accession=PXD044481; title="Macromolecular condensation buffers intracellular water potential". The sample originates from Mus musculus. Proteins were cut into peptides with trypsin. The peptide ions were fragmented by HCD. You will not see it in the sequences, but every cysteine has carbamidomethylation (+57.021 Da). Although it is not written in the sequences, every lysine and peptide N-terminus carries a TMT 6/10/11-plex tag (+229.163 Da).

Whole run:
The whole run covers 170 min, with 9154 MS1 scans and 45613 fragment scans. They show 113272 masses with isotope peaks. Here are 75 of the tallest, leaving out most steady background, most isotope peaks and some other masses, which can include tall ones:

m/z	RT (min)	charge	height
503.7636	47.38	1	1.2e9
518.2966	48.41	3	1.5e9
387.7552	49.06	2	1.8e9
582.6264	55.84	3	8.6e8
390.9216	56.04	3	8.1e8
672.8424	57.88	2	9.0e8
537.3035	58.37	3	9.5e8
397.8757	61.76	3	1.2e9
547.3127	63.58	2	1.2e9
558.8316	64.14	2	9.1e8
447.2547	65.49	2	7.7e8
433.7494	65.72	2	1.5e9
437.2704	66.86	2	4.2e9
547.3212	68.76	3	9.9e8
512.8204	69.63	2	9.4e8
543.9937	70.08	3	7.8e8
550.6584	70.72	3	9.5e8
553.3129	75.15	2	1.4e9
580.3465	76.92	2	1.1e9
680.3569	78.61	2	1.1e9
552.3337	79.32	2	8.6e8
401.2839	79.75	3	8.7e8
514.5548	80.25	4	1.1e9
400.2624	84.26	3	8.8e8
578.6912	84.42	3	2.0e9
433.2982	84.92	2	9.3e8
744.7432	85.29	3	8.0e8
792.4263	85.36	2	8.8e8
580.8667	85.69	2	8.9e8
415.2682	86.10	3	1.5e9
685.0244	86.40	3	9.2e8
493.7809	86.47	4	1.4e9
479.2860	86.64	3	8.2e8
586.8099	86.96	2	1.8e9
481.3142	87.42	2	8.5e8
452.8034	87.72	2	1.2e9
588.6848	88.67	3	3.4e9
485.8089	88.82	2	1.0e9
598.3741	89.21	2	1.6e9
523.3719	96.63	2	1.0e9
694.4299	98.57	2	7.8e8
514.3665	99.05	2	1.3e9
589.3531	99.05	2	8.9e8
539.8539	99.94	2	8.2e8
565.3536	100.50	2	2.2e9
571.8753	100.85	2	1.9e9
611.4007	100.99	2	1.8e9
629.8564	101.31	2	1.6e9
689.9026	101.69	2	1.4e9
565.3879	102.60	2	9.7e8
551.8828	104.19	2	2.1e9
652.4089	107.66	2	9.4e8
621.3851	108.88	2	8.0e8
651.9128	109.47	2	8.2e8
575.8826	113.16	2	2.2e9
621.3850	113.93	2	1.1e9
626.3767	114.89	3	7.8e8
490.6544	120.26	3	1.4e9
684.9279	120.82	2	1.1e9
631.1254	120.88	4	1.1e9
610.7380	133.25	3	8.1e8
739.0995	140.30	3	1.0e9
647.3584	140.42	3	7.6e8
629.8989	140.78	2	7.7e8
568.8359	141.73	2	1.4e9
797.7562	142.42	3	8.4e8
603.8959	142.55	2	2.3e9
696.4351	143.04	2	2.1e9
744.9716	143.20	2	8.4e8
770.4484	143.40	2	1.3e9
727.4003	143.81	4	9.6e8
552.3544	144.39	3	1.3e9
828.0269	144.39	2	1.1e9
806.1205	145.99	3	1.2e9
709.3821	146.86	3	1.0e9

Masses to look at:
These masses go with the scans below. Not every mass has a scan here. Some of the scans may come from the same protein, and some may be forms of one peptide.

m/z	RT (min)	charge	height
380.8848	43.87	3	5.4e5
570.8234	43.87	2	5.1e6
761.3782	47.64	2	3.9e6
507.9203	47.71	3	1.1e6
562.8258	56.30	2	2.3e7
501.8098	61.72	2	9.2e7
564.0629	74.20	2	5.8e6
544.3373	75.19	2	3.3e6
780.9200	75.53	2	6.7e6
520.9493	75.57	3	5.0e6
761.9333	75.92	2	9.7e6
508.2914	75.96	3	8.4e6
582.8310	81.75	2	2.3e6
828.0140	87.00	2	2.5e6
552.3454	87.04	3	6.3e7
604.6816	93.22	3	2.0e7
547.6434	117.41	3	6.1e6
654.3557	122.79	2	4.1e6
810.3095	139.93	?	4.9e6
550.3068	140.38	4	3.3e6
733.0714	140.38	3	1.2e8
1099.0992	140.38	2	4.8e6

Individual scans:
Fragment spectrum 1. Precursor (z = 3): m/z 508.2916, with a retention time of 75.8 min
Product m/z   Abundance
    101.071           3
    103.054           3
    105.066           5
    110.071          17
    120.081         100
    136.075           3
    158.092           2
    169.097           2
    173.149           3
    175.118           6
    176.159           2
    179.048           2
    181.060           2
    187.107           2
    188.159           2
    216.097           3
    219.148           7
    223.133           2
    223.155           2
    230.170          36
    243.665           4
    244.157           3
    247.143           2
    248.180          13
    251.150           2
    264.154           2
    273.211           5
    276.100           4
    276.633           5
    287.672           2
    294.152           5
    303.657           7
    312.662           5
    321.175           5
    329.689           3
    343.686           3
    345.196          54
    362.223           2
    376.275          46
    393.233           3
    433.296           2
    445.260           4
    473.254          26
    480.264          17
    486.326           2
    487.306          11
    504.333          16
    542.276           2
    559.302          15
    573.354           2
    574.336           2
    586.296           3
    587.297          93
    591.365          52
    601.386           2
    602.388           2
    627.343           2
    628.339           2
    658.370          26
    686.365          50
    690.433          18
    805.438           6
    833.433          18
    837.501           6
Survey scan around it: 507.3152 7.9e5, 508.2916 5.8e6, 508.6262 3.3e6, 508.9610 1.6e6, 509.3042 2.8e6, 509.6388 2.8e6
Peak annotations:
  376.275 y1
  504.333 y2
  591.365 y3
  690.433 y4
  837.501 y5
  345.196 b1
  473.254 b2
  587.297 b3
  686.365 b4
  833.433 b5
  486.326 y2-H2O
  487.306 y2-NH3
  244.157 y2-NH3^2
  573.354 y3-H2O
  574.336 y3-NH3
  287.672 y3-NH3^2
  445.260 a2
  559.302 a3
  658.370 a4
  805.438 a5
  169.097 internal VS-H2O
  187.107 internal VS
  216.097 internal SQ
  219.148 internal VF-CO
  247.143 internal VF
  101.071 imm. Q
  120.081 imm. F
  230.170 whole tag
Proposed peptide: DQNVFVSQK 99%
Protein: Collagen alpha-3(VI) chain (Col6a3, E9PWQ3)

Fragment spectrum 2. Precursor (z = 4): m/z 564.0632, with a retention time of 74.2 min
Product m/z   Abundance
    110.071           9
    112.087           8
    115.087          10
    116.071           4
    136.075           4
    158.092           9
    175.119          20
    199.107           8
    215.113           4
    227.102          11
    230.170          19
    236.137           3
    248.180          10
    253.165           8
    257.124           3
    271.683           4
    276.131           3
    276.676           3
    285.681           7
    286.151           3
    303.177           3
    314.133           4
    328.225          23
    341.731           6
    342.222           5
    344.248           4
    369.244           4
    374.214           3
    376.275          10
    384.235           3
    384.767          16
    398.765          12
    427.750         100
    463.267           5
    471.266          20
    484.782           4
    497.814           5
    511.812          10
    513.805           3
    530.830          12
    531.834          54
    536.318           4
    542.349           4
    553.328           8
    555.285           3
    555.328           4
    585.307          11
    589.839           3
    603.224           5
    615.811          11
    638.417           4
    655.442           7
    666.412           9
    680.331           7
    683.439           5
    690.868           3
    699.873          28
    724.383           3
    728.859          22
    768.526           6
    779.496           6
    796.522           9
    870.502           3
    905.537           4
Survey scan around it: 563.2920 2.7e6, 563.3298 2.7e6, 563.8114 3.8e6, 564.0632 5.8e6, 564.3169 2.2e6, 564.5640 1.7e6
Peak annotations:
  175.119 y1
  303.177 y3
  374.214 y4
  471.266 y5
  236.137 y5^2
  585.307 y6
  427.750 y8^2
  615.811 y12^2
  680.331 y13^2
  728.859 y14^2
  285.681 b3^2
  683.439 b4
  342.222 b4^2
  796.522 b5
  398.765 b5^2
  511.812 b7^2
  555.328 b8^2
  699.873 b11^2
  158.092 y1-NH3
  215.113 y2-NH3
  286.151 y3-NH3
  724.383 y7-NH3
  553.328 b3-NH3
  276.676 b3-H2O^2
  666.412 b4-NH3
  779.496 b5-NH3
  589.839 b9-H2O^2
  690.868 b11-H2O^2
  655.442 a4
  768.526 a5
  199.107 internal PE-CO
  227.102 internal PE
  314.133 internal PES
  384.235 internal LRN
  603.224 internal PESSSD
  112.087 imm. R-NH3
  230.170 whole tag
Proposed peptide: RPSILPESSSDLRNPAAGR selected as M+1 99%
Protein: Rho guanine nucleotide exchange factor 5 (Arhgef5, E9Q7D5)

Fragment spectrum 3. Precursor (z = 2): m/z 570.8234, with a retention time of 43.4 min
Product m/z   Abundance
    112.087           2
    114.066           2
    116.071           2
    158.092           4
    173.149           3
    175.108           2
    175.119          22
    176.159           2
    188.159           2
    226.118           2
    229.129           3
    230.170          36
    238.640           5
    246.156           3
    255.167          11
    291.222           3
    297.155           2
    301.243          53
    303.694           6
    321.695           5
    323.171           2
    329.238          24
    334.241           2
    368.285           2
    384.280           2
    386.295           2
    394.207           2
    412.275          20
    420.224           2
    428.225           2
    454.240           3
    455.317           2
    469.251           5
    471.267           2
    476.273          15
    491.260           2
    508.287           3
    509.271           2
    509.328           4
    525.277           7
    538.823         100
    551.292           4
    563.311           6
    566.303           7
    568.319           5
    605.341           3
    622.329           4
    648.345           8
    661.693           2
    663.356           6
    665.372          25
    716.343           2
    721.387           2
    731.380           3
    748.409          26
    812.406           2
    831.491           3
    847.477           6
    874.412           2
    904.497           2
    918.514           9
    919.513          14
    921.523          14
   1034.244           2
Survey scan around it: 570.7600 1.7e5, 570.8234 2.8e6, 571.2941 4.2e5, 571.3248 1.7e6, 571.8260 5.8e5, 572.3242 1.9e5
Peak annotations:
  175.119 y1
  246.156 y2
  471.267 y4
  568.319 y5
  665.372 y6
  812.406 y7
  329.238 b1
  476.273 b2
  158.092 y1-NH3
  229.129 y2-NH3
  454.240 y4-NH3
  551.292 y5-NH3
  648.345 y6-NH3
  748.409 y7-CH4SO
  412.275 b2-CH4SO
  509.328 b3-CH4SO
  831.491 b6-CH4SO
  301.243 a1
  538.823 p-CH4SO^2
  297.155 internal PQA
  323.171 internal PPQ
  394.207 internal PPQA
  420.224 internal PPPQ
  491.260 internal PPPQA
  112.087 imm. R-NH3
  230.170 whole tag
Proposed peptide: VM(+15.99)PPPQAR 99%
Protein: NADH:ubiquinone oxidoreductase core subunit V3 (Ndufv3, Q3U422)

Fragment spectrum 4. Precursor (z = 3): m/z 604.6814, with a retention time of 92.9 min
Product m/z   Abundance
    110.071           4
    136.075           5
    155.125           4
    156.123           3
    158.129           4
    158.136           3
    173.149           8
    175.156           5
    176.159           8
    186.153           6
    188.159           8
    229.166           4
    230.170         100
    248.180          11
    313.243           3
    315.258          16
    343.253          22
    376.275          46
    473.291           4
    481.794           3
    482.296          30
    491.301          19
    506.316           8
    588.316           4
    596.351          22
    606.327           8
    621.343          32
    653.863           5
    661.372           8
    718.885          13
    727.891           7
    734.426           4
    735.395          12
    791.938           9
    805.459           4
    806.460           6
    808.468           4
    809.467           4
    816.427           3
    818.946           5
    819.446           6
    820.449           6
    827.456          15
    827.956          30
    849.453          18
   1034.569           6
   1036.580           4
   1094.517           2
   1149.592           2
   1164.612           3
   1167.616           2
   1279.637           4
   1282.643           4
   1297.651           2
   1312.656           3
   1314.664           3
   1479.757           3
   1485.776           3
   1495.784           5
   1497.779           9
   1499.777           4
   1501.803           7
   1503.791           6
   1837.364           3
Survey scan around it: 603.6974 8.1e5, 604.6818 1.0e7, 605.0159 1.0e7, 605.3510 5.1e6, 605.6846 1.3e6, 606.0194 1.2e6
Peak annotations:
  376.275 y1
  491.301 y2
  606.327 y3
  482.296 y4^2
  596.351 y6^2
  653.863 y7^2
  735.395 y8^2
  343.253 b1
  506.316 b2
  621.343 b3
  734.426 b4
  849.453 b5
  661.372 b7^2
  718.885 b8^2
  473.291 y2-H2O
  588.316 y3-H2O
  315.258 a1
  136.075 imm. Y
  230.170 whole tag
Proposed peptide: LYDLDKDDK 99%
Protein: Calcineurin B homologous protein 1 (Chp1, P61022)

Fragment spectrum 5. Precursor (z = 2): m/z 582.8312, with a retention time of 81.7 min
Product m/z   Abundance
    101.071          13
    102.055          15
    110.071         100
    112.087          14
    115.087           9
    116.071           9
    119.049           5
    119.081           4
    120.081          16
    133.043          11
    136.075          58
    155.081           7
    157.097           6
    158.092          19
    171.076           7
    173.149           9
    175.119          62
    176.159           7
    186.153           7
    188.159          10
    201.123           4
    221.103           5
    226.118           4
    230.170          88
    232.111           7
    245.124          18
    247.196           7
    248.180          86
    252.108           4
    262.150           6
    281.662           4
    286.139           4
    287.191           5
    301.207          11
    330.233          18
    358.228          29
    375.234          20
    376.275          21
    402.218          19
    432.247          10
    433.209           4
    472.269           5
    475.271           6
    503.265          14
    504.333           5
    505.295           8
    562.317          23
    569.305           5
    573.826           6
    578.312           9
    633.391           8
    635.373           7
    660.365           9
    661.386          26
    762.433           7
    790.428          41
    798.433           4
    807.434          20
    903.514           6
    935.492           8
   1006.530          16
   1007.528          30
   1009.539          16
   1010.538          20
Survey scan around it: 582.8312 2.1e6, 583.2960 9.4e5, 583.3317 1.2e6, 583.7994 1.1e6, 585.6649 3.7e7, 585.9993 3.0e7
Peak annotations:
  175.119 y1
  262.150 y2
  375.234 y3
  660.365 y6
  807.434 y7
  358.228 b1
  505.295 b2
  562.317 b3
  661.386 b4
  790.428 b5
  903.514 b6
  158.092 y1-NH3
  245.124 y2-NH3
  330.233 a1
  633.391 a4
  762.433 a5
  573.826 p-H2O^2
  286.139 internal GVE
  433.209 internal FGVE
  101.071 imm. Q
  102.055 imm. E
  112.087 imm. R-NH3
  120.081 imm. F
  230.170 whole tag
Proposed peptide: QFGVELSR 99%
Protein: Unconventional myosin-IXa (Myo9a, Q8C170)

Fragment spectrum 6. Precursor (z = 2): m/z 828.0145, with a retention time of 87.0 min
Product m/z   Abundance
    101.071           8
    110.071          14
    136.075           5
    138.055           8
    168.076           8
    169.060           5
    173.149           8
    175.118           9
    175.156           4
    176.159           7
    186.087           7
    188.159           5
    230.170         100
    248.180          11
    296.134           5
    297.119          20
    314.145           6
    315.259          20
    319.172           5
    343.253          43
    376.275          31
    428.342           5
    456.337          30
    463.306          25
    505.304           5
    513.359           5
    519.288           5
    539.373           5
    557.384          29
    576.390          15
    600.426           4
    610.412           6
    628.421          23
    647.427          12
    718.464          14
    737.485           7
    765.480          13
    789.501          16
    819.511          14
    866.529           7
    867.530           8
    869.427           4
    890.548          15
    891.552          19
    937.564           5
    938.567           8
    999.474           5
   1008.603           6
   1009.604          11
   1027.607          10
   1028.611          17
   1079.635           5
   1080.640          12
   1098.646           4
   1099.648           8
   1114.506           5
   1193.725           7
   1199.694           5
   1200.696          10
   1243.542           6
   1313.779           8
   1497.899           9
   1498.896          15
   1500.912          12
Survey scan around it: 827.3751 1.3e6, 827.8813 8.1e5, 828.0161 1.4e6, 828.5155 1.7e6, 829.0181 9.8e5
Peak annotations:
  376.275 y1
  463.306 y2
  576.390 y3
  647.427 y4
  718.464 y5
  789.501 y6
  890.548 y7
  1027.607 y8
  1098.646 y9
  1199.694 y10
  343.253 b1
  456.337 b2
  557.384 b3
  628.421 b4
  765.480 b5
  866.529 b6
  937.564 b7
  1008.603 b8
  1079.635 b9
  1009.604 y8-H2O
  505.304 y8-H2O^2
  1080.640 y9-H2O
  539.373 b3-H2O
  610.412 b4-H2O
  315.259 a1
  428.342 a2
  600.426 a4
  737.485 a5
  110.071 imm. H
  230.170 whole tag
Proposed peptide: LLTAHTAAALSK 99%
Protein: NADH:ubiquinone oxidoreductase core subunit V3 (Ndufv3, Q3U422)

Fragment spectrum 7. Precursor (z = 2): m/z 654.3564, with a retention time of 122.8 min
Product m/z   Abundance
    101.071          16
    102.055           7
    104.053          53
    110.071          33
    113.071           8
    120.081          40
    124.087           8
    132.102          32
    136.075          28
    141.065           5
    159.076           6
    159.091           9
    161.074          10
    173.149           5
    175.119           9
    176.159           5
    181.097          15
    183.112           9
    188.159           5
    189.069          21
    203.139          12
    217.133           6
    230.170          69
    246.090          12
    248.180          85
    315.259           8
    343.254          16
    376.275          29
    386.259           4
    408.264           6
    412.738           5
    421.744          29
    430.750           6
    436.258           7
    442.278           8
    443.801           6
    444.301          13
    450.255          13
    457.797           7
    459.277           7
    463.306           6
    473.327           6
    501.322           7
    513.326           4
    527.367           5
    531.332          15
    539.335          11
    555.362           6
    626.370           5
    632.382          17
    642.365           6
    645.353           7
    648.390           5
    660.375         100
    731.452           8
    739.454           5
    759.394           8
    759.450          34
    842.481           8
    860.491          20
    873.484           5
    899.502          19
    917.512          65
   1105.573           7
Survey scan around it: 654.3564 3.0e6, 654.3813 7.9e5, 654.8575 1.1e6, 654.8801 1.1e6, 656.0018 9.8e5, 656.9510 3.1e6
Peak annotations:
  132.102 y1
  203.139 y2
  343.254 b1
  444.301 b2
  531.332 b3
  660.375 b4
  759.450 b5
  860.491 b6
  917.512 b7
  1105.573 b9
  513.326 b3-H2O
  642.365 b4-H2O
  842.481 b6-H2O
  899.502 b7-H2O
  315.259 a1
  632.382 a4
  731.452 a5
  645.353 p-H2O^2
  246.090 internal GMG
  102.055 imm. E
  104.053 imm. M
  230.170 whole tag
Proposed peptide: LTSEVTGMGAL 99%
Protein: Poly(rC)-binding protein 3 (Pcbp3, P57722)

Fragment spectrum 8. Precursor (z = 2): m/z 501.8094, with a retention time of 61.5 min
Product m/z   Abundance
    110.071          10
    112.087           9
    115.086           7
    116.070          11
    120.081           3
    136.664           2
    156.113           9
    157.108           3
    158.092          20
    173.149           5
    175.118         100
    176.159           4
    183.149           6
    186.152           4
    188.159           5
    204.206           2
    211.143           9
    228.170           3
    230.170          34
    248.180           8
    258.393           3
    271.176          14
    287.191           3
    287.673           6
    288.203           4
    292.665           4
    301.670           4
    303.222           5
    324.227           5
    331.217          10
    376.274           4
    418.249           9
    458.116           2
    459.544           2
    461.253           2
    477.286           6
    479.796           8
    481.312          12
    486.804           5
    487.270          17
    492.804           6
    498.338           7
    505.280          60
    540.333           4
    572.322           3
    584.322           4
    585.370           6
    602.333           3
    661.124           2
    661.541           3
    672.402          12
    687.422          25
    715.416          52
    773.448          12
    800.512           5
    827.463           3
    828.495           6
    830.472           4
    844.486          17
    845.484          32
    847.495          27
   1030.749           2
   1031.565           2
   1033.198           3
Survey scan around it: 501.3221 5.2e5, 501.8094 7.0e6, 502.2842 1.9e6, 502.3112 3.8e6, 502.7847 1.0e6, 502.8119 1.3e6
Peak annotations:
  175.118 y1
  288.203 y2
  498.338 y4
  585.370 y5
  672.402 y6
  331.217 b1
  418.249 b2
  505.280 b3
  602.333 b4
  715.416 b5
  828.495 b6
  157.108 y1-H2O
  158.092 y1-NH3
  271.176 y2-NH3
  481.312 y4-NH3
  487.270 b3-H2O
  584.322 b4-H2O
  303.222 a1
  477.286 a3
  687.422 a5
  492.804 p-H2O^2
  183.149 internal PL-CO
  211.143 internal PL
  324.227 internal PLL
  112.087 imm. R-NH3
  230.170 whole tag
Proposed peptide: TSSPLLR 99%
Protein: NADH:ubiquinone oxidoreductase core subunit V3 (Ndufv3, Q3U422)

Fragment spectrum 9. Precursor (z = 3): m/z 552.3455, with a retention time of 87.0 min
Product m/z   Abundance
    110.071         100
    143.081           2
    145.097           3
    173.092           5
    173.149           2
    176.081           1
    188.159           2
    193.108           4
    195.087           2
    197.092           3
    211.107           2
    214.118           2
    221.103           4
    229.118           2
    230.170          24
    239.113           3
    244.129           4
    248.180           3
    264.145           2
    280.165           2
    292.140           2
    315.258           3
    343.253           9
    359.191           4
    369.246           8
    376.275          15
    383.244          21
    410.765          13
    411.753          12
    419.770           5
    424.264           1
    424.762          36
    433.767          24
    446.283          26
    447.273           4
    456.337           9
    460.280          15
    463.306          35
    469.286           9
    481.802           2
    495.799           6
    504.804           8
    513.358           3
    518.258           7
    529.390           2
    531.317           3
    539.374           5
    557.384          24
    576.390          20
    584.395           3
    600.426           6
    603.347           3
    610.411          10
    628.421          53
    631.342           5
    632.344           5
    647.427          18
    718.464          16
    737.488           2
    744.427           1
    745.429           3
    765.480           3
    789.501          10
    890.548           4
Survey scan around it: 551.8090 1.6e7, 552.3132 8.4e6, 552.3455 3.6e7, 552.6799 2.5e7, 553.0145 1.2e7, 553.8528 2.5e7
The same neutral mass as scan 6, in a different charge state and at about the same time. Shared peaks include scan 6's b5, y1, y2, y3, y4, y5, y6 and y7.
Peak annotations:
  376.275 y1
  463.306 y2
  576.390 y3
  647.427 y4
  718.464 y5
  789.501 y6
  890.548 y7
  343.253 b1
  456.337 b2
  557.384 b3
  628.421 b4
  765.480 b5
  383.244 b5^2
  433.767 b6^2
  469.286 b7^2
  504.804 b8^2
  446.283 y2-NH3
  539.374 b3-H2O
  610.411 b4-H2O
  424.762 b6-H2O^2
  460.280 b7-H2O^2
  495.799 b8-H2O^2
  531.317 b9-H2O^2
  315.258 a1
  529.390 a3
  600.426 a4
  737.488 a5
  143.081 internal AA
  145.097 internal TA-CO
  173.092 internal TA
  214.118 internal AAA
  221.103 internal HT-H2O
  239.113 internal HT
  244.129 internal TAA
  110.071 imm. H
  230.170 whole tag
Proposed peptide: LLTAHTAAALSK 99%
Protein: NADH:ubiquinone oxidoreductase core subunit V3 (Ndufv3, Q3U422)

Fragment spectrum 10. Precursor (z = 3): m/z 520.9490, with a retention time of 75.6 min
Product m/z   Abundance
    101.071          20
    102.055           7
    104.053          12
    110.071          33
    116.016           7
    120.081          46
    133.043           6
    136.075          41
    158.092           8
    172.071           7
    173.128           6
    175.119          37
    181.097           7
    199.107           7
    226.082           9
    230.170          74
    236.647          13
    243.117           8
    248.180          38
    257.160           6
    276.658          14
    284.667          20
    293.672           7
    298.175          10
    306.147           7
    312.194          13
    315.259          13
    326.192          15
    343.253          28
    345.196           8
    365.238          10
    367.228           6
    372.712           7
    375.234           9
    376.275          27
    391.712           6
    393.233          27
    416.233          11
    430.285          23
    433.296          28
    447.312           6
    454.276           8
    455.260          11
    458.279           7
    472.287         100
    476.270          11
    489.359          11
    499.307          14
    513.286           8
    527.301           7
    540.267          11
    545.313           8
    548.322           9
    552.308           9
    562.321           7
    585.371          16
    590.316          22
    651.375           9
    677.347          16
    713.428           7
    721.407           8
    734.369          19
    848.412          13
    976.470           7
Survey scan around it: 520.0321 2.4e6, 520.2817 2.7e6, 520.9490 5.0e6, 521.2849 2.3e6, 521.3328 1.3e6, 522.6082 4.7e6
Peak annotations:
  175.119 y1
  375.234 y3
  472.287 y4
  236.647 y4^2
  585.371 y5
  713.428 y6
  343.253 b1
  430.285 b2
  590.316 b3
  677.347 b4
  734.369 b5
  848.412 b6
  976.470 b7
  158.092 y1-NH3
  257.160 y2-NH3
  454.276 y4-H2O
  455.260 y4-NH3
  315.259 a1
  562.321 a3
  298.175 internal PTV
  312.194 internal LPT
  101.071 imm. Q
  133.043 imm. C(cam)
  230.170 whole tag
Proposed peptide: ISCSGNQLPTVR 99%
Protein: Collagen alpha-3(VI) chain (Col6a3, E9PWQ3)

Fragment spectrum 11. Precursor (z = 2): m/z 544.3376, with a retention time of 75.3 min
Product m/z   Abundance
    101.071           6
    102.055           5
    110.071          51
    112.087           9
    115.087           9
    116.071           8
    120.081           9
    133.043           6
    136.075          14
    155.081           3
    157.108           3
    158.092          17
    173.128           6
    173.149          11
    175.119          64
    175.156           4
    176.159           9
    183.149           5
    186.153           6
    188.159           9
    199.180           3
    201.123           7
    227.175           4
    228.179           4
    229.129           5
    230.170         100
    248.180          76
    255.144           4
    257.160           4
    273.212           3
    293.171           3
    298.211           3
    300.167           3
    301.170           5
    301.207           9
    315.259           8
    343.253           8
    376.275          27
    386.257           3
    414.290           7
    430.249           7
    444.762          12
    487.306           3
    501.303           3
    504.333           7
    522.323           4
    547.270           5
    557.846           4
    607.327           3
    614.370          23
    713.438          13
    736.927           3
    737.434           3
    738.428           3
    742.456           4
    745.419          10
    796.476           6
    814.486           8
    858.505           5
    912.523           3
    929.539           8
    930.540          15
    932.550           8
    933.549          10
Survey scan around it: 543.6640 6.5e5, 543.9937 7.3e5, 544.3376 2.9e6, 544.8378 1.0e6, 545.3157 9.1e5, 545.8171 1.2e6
Peak annotations:
  175.119 y1
  745.419 y7
  343.253 b1
  414.290 b2
  614.370 b4
  713.438 b5
  814.486 b6
  157.108 y1-H2O
  158.092 y1-NH3
  257.160 y2-NH3
  796.476 b6-H2O
  315.259 a1
  102.055 imm. E
  112.087 imm. R-NH3
  230.170 whole tag
Proposed peptide: LAEAVTVR 98%
Protein: Unconventional myosin-IXa (Myo9a, Q8C170)

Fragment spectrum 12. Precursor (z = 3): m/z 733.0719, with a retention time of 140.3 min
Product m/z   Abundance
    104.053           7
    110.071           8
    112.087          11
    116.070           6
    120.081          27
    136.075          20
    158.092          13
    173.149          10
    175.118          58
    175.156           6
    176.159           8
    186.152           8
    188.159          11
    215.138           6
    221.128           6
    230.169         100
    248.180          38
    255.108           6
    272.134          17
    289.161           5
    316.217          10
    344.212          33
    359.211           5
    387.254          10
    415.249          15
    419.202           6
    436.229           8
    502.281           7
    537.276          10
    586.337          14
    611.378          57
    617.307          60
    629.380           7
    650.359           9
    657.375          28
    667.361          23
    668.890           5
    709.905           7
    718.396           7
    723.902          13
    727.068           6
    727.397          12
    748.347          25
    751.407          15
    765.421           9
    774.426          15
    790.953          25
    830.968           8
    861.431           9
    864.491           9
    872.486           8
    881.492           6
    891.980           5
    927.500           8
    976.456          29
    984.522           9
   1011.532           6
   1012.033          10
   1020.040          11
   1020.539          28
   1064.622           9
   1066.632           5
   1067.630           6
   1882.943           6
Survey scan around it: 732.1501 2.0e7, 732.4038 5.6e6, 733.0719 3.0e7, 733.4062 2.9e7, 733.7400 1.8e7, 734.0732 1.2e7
Peak annotations:
  175.118 y1
  289.161 y2
  436.229 y3
  537.276 y4
  650.359 y5
  751.407 y6
  864.491 y7
  611.378 y8^2
  668.890 y9^2
  790.953 y11^2
  891.980 y13^2
  927.500 y14^2
  344.212 b1
  415.249 b2
  502.281 b3
  617.307 b4
  748.347 b5
  861.431 b6
  976.456 b7
  667.361 b8^2
  723.902 b9^2
  774.426 b10^2
  830.968 b11^2
  881.492 b12^2
  158.092 y1-NH3
  272.134 y2-NH3
  419.202 y3-NH3
  765.421 b10-H2O^2
  872.486 b12-H2O^2
  316.217 a1
  387.254 a2
  727.068 p-H2O^3
  727.397 p-NH3^3
  215.138 internal LT
  104.053 imm. M
  112.087 imm. R-NH3
  120.081 imm. F
  230.169 whole tag
Proposed peptide: NASDMIDKLTLTFNR 99%
Protein: ATP synthase F(1) complex subunit gamma, mitochondrial (Atp5f1c, Q91VR2)

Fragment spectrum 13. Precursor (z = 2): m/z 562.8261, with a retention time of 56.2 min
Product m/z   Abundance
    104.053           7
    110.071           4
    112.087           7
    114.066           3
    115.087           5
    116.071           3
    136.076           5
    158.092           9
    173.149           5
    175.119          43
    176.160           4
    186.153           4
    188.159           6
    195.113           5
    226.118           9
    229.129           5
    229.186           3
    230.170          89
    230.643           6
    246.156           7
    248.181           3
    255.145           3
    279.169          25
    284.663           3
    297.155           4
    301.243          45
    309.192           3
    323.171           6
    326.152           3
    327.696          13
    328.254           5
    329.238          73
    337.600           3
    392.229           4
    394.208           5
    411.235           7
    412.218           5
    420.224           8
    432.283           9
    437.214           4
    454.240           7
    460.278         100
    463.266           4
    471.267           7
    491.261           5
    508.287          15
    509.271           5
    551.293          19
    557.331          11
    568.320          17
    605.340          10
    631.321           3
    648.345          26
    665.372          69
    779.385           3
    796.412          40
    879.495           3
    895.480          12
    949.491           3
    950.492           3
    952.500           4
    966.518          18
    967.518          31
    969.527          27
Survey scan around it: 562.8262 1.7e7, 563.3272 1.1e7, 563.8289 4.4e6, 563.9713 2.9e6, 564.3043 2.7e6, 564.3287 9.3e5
Relative to scan 3, the neutral mass is about 15.99 Da lighter. The peaks in common include scan 3's b1, y1, y2, y4, y5 and y6. Shifted by that mass: that scan's b2 to 460.278, y7 to 796.412.
Peak annotations:
  175.119 y1
  246.156 y2
  471.267 y4
  568.320 y5
  284.663 y5^2
  665.372 y6
  796.412 y7
  329.238 b1
  460.278 b2
  557.331 b3
  879.495 b6
  158.092 y1-NH3
  229.129 y2-NH3
  454.240 y4-NH3
  551.293 y5-NH3
  648.345 y6-NH3
  779.385 y7-NH3
  301.243 a1
  432.283 a2
  195.113 internal PP
  226.118 internal PQ
  297.155 internal PQA
  323.171 internal PPQ
  326.152 internal MPP
  394.208 internal PPQA
  420.224 internal PPPQ
  491.261 internal PPPQA
  104.053 imm. M
  112.087 imm. R-NH3
  230.170 whole tag
Proposed peptide: VMPPPQAR 99%
Protein: NADH:ubiquinone oxidoreductase core subunit V3 (Ndufv3, Q3U422)

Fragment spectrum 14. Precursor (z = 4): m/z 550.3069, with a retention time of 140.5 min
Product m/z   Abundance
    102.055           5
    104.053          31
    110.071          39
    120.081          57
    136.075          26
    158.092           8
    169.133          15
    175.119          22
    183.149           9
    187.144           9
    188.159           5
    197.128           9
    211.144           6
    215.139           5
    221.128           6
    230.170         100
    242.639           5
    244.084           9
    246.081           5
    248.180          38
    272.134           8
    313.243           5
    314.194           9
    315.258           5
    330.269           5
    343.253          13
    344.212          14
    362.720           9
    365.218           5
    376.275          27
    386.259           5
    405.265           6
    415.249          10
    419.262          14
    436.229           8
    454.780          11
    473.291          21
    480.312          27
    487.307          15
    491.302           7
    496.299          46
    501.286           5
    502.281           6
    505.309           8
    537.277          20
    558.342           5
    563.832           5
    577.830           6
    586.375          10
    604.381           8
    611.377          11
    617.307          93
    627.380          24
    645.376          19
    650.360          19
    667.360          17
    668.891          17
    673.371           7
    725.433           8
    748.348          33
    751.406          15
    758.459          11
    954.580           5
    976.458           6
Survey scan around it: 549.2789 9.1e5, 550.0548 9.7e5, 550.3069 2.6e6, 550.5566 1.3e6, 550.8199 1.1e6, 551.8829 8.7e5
Peak annotations:
  175.119 y1
  436.229 y3
  537.277 y4
  650.360 y5
  751.406 y6
  611.377 y8^2
  668.891 y9^2
  725.433 y10^2
  344.212 b1
  415.249 b2
  502.281 b3
  617.307 b4
  748.348 b5
  976.458 b7
  667.360 b8^2
  158.092 y1-NH3
  272.134 y2-NH3
  586.375 internal IDK
  104.053 imm. M
  120.081 imm. F
  230.170 whole tag
Proposed peptide: NASDMIDKLTLTFNR selected as M+1 99%
Protein: ATP synthase F(1) complex subunit gamma, mitochondrial (Atp5f1c, Q91VR2)

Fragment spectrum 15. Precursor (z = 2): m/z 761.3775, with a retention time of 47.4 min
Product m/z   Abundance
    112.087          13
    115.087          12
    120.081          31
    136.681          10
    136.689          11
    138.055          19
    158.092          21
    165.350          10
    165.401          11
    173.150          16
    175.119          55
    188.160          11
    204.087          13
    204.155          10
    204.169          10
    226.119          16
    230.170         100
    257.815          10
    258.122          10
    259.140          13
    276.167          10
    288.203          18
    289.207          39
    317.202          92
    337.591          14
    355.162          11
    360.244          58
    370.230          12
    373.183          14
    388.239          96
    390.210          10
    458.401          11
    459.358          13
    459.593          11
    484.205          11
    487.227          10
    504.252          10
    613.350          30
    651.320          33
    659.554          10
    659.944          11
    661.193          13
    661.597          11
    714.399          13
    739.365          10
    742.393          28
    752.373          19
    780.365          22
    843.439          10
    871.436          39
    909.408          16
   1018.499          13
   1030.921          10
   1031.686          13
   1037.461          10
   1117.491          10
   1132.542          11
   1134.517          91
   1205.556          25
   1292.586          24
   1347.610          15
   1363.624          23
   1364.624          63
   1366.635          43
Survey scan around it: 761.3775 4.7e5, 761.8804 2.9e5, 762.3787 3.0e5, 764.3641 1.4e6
Peak annotations:
  175.119 y1
  276.167 y2
  390.210 y3
  504.252 y4
  651.320 y5
  780.365 y6
  909.408 y7
  1037.461 y8
  1134.517 y9
  1205.556 y10
  317.202 b1
  388.239 b2
  613.350 b4
  742.393 b5
  871.436 b6
  1018.499 b7
  1132.542 b8
  158.092 y1-NH3
  259.140 y2-NH3
  373.183 y3-NH3
  487.227 y4-NH3
  1117.491 y9-NH3
  370.230 b2-H2O
  289.207 a1
  360.244 a2
  714.399 a5
  843.439 a6
  752.373 p-H2O^2
  226.119 internal PQ
  355.162 internal PQE
  484.205 internal PQEE
  112.087 imm. R-NH3
  120.081 imm. F
  230.170 whole tag
Proposed peptide: SAPQEEFNNTR 99%
Protein: Rho guanine nucleotide exchange factor 5 (Arhgef5, E9Q7D5)

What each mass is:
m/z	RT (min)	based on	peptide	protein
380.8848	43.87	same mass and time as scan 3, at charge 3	VM(+15.99)PPPQAR	Ndufv3
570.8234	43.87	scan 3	VM(+15.99)PPPQAR	Ndufv3
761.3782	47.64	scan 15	SAPQEEFNNTR	Arhgef5
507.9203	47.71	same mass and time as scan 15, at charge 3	SAPQEEFNNTR	Arhgef5
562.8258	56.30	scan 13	VMPPPQAR	Ndufv3
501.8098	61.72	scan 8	TSSPLLR	Ndufv3
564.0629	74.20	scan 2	RPSILPESSSDLRNPAAGR selected as M+1	Arhgef5
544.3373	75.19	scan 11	LAEAVTVR	Myo9a
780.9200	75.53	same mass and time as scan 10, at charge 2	ISCSGNQLPTVR	Col6a3
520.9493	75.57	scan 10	ISCSGNQLPTVR	Col6a3
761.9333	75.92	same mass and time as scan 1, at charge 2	DQNVFVSQK	Col6a3
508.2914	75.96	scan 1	DQNVFVSQK	Col6a3
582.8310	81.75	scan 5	QFGVELSR	Myo9a
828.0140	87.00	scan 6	LLTAHTAAALSK	Ndufv3
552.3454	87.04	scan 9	LLTAHTAAALSK	Ndufv3
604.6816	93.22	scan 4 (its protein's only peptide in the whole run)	LYDLDKDDK	Chp1 (rests on one peptide)
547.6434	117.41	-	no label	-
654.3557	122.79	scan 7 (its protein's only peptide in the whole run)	LTSEVTGMGAL	Pcbp3 (rests on one peptide)
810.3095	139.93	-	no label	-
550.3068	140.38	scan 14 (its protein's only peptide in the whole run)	NASDMIDKLTLTFNR selected as M+1	Atp5f1c (rests on one peptide)
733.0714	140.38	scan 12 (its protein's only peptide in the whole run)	NASDMIDKLTLTFNR	Atp5f1c (rests on one peptide)
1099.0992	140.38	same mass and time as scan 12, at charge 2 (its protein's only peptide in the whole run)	NASDMIDKLTLTFNR	Atp5f1c (rests on one peptide)

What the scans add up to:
- Scans 1 and 10: 2 peptides of Collagen alpha-3(VI) chain (Col6a3, E9PWQ3). These scans cover residues 1845-1853 and 1872-1883 of its 3284 residues.
- Scans 2 and 15: 2 peptides of Rho guanine nucleotide exchange factor 5 (Arhgef5, E9Q7D5). These scans cover residues 957-967 and 1027-1045 of its 1581 residues.
- Scans 3, 6, 8, 9 and 13: 3 peptides of NADH:ubiquinone oxidoreductase core subunit V3 (Ndufv3, Q3U422). These scans cover residues 67-78, 128-135 and 342-348 of its 468 residues.
- Scans 5 and 11: 2 peptides of Unconventional myosin-IXa (Myo9a, Q8C170). These scans cover residues 488-495 and 2062-2069 of its 2542 residues.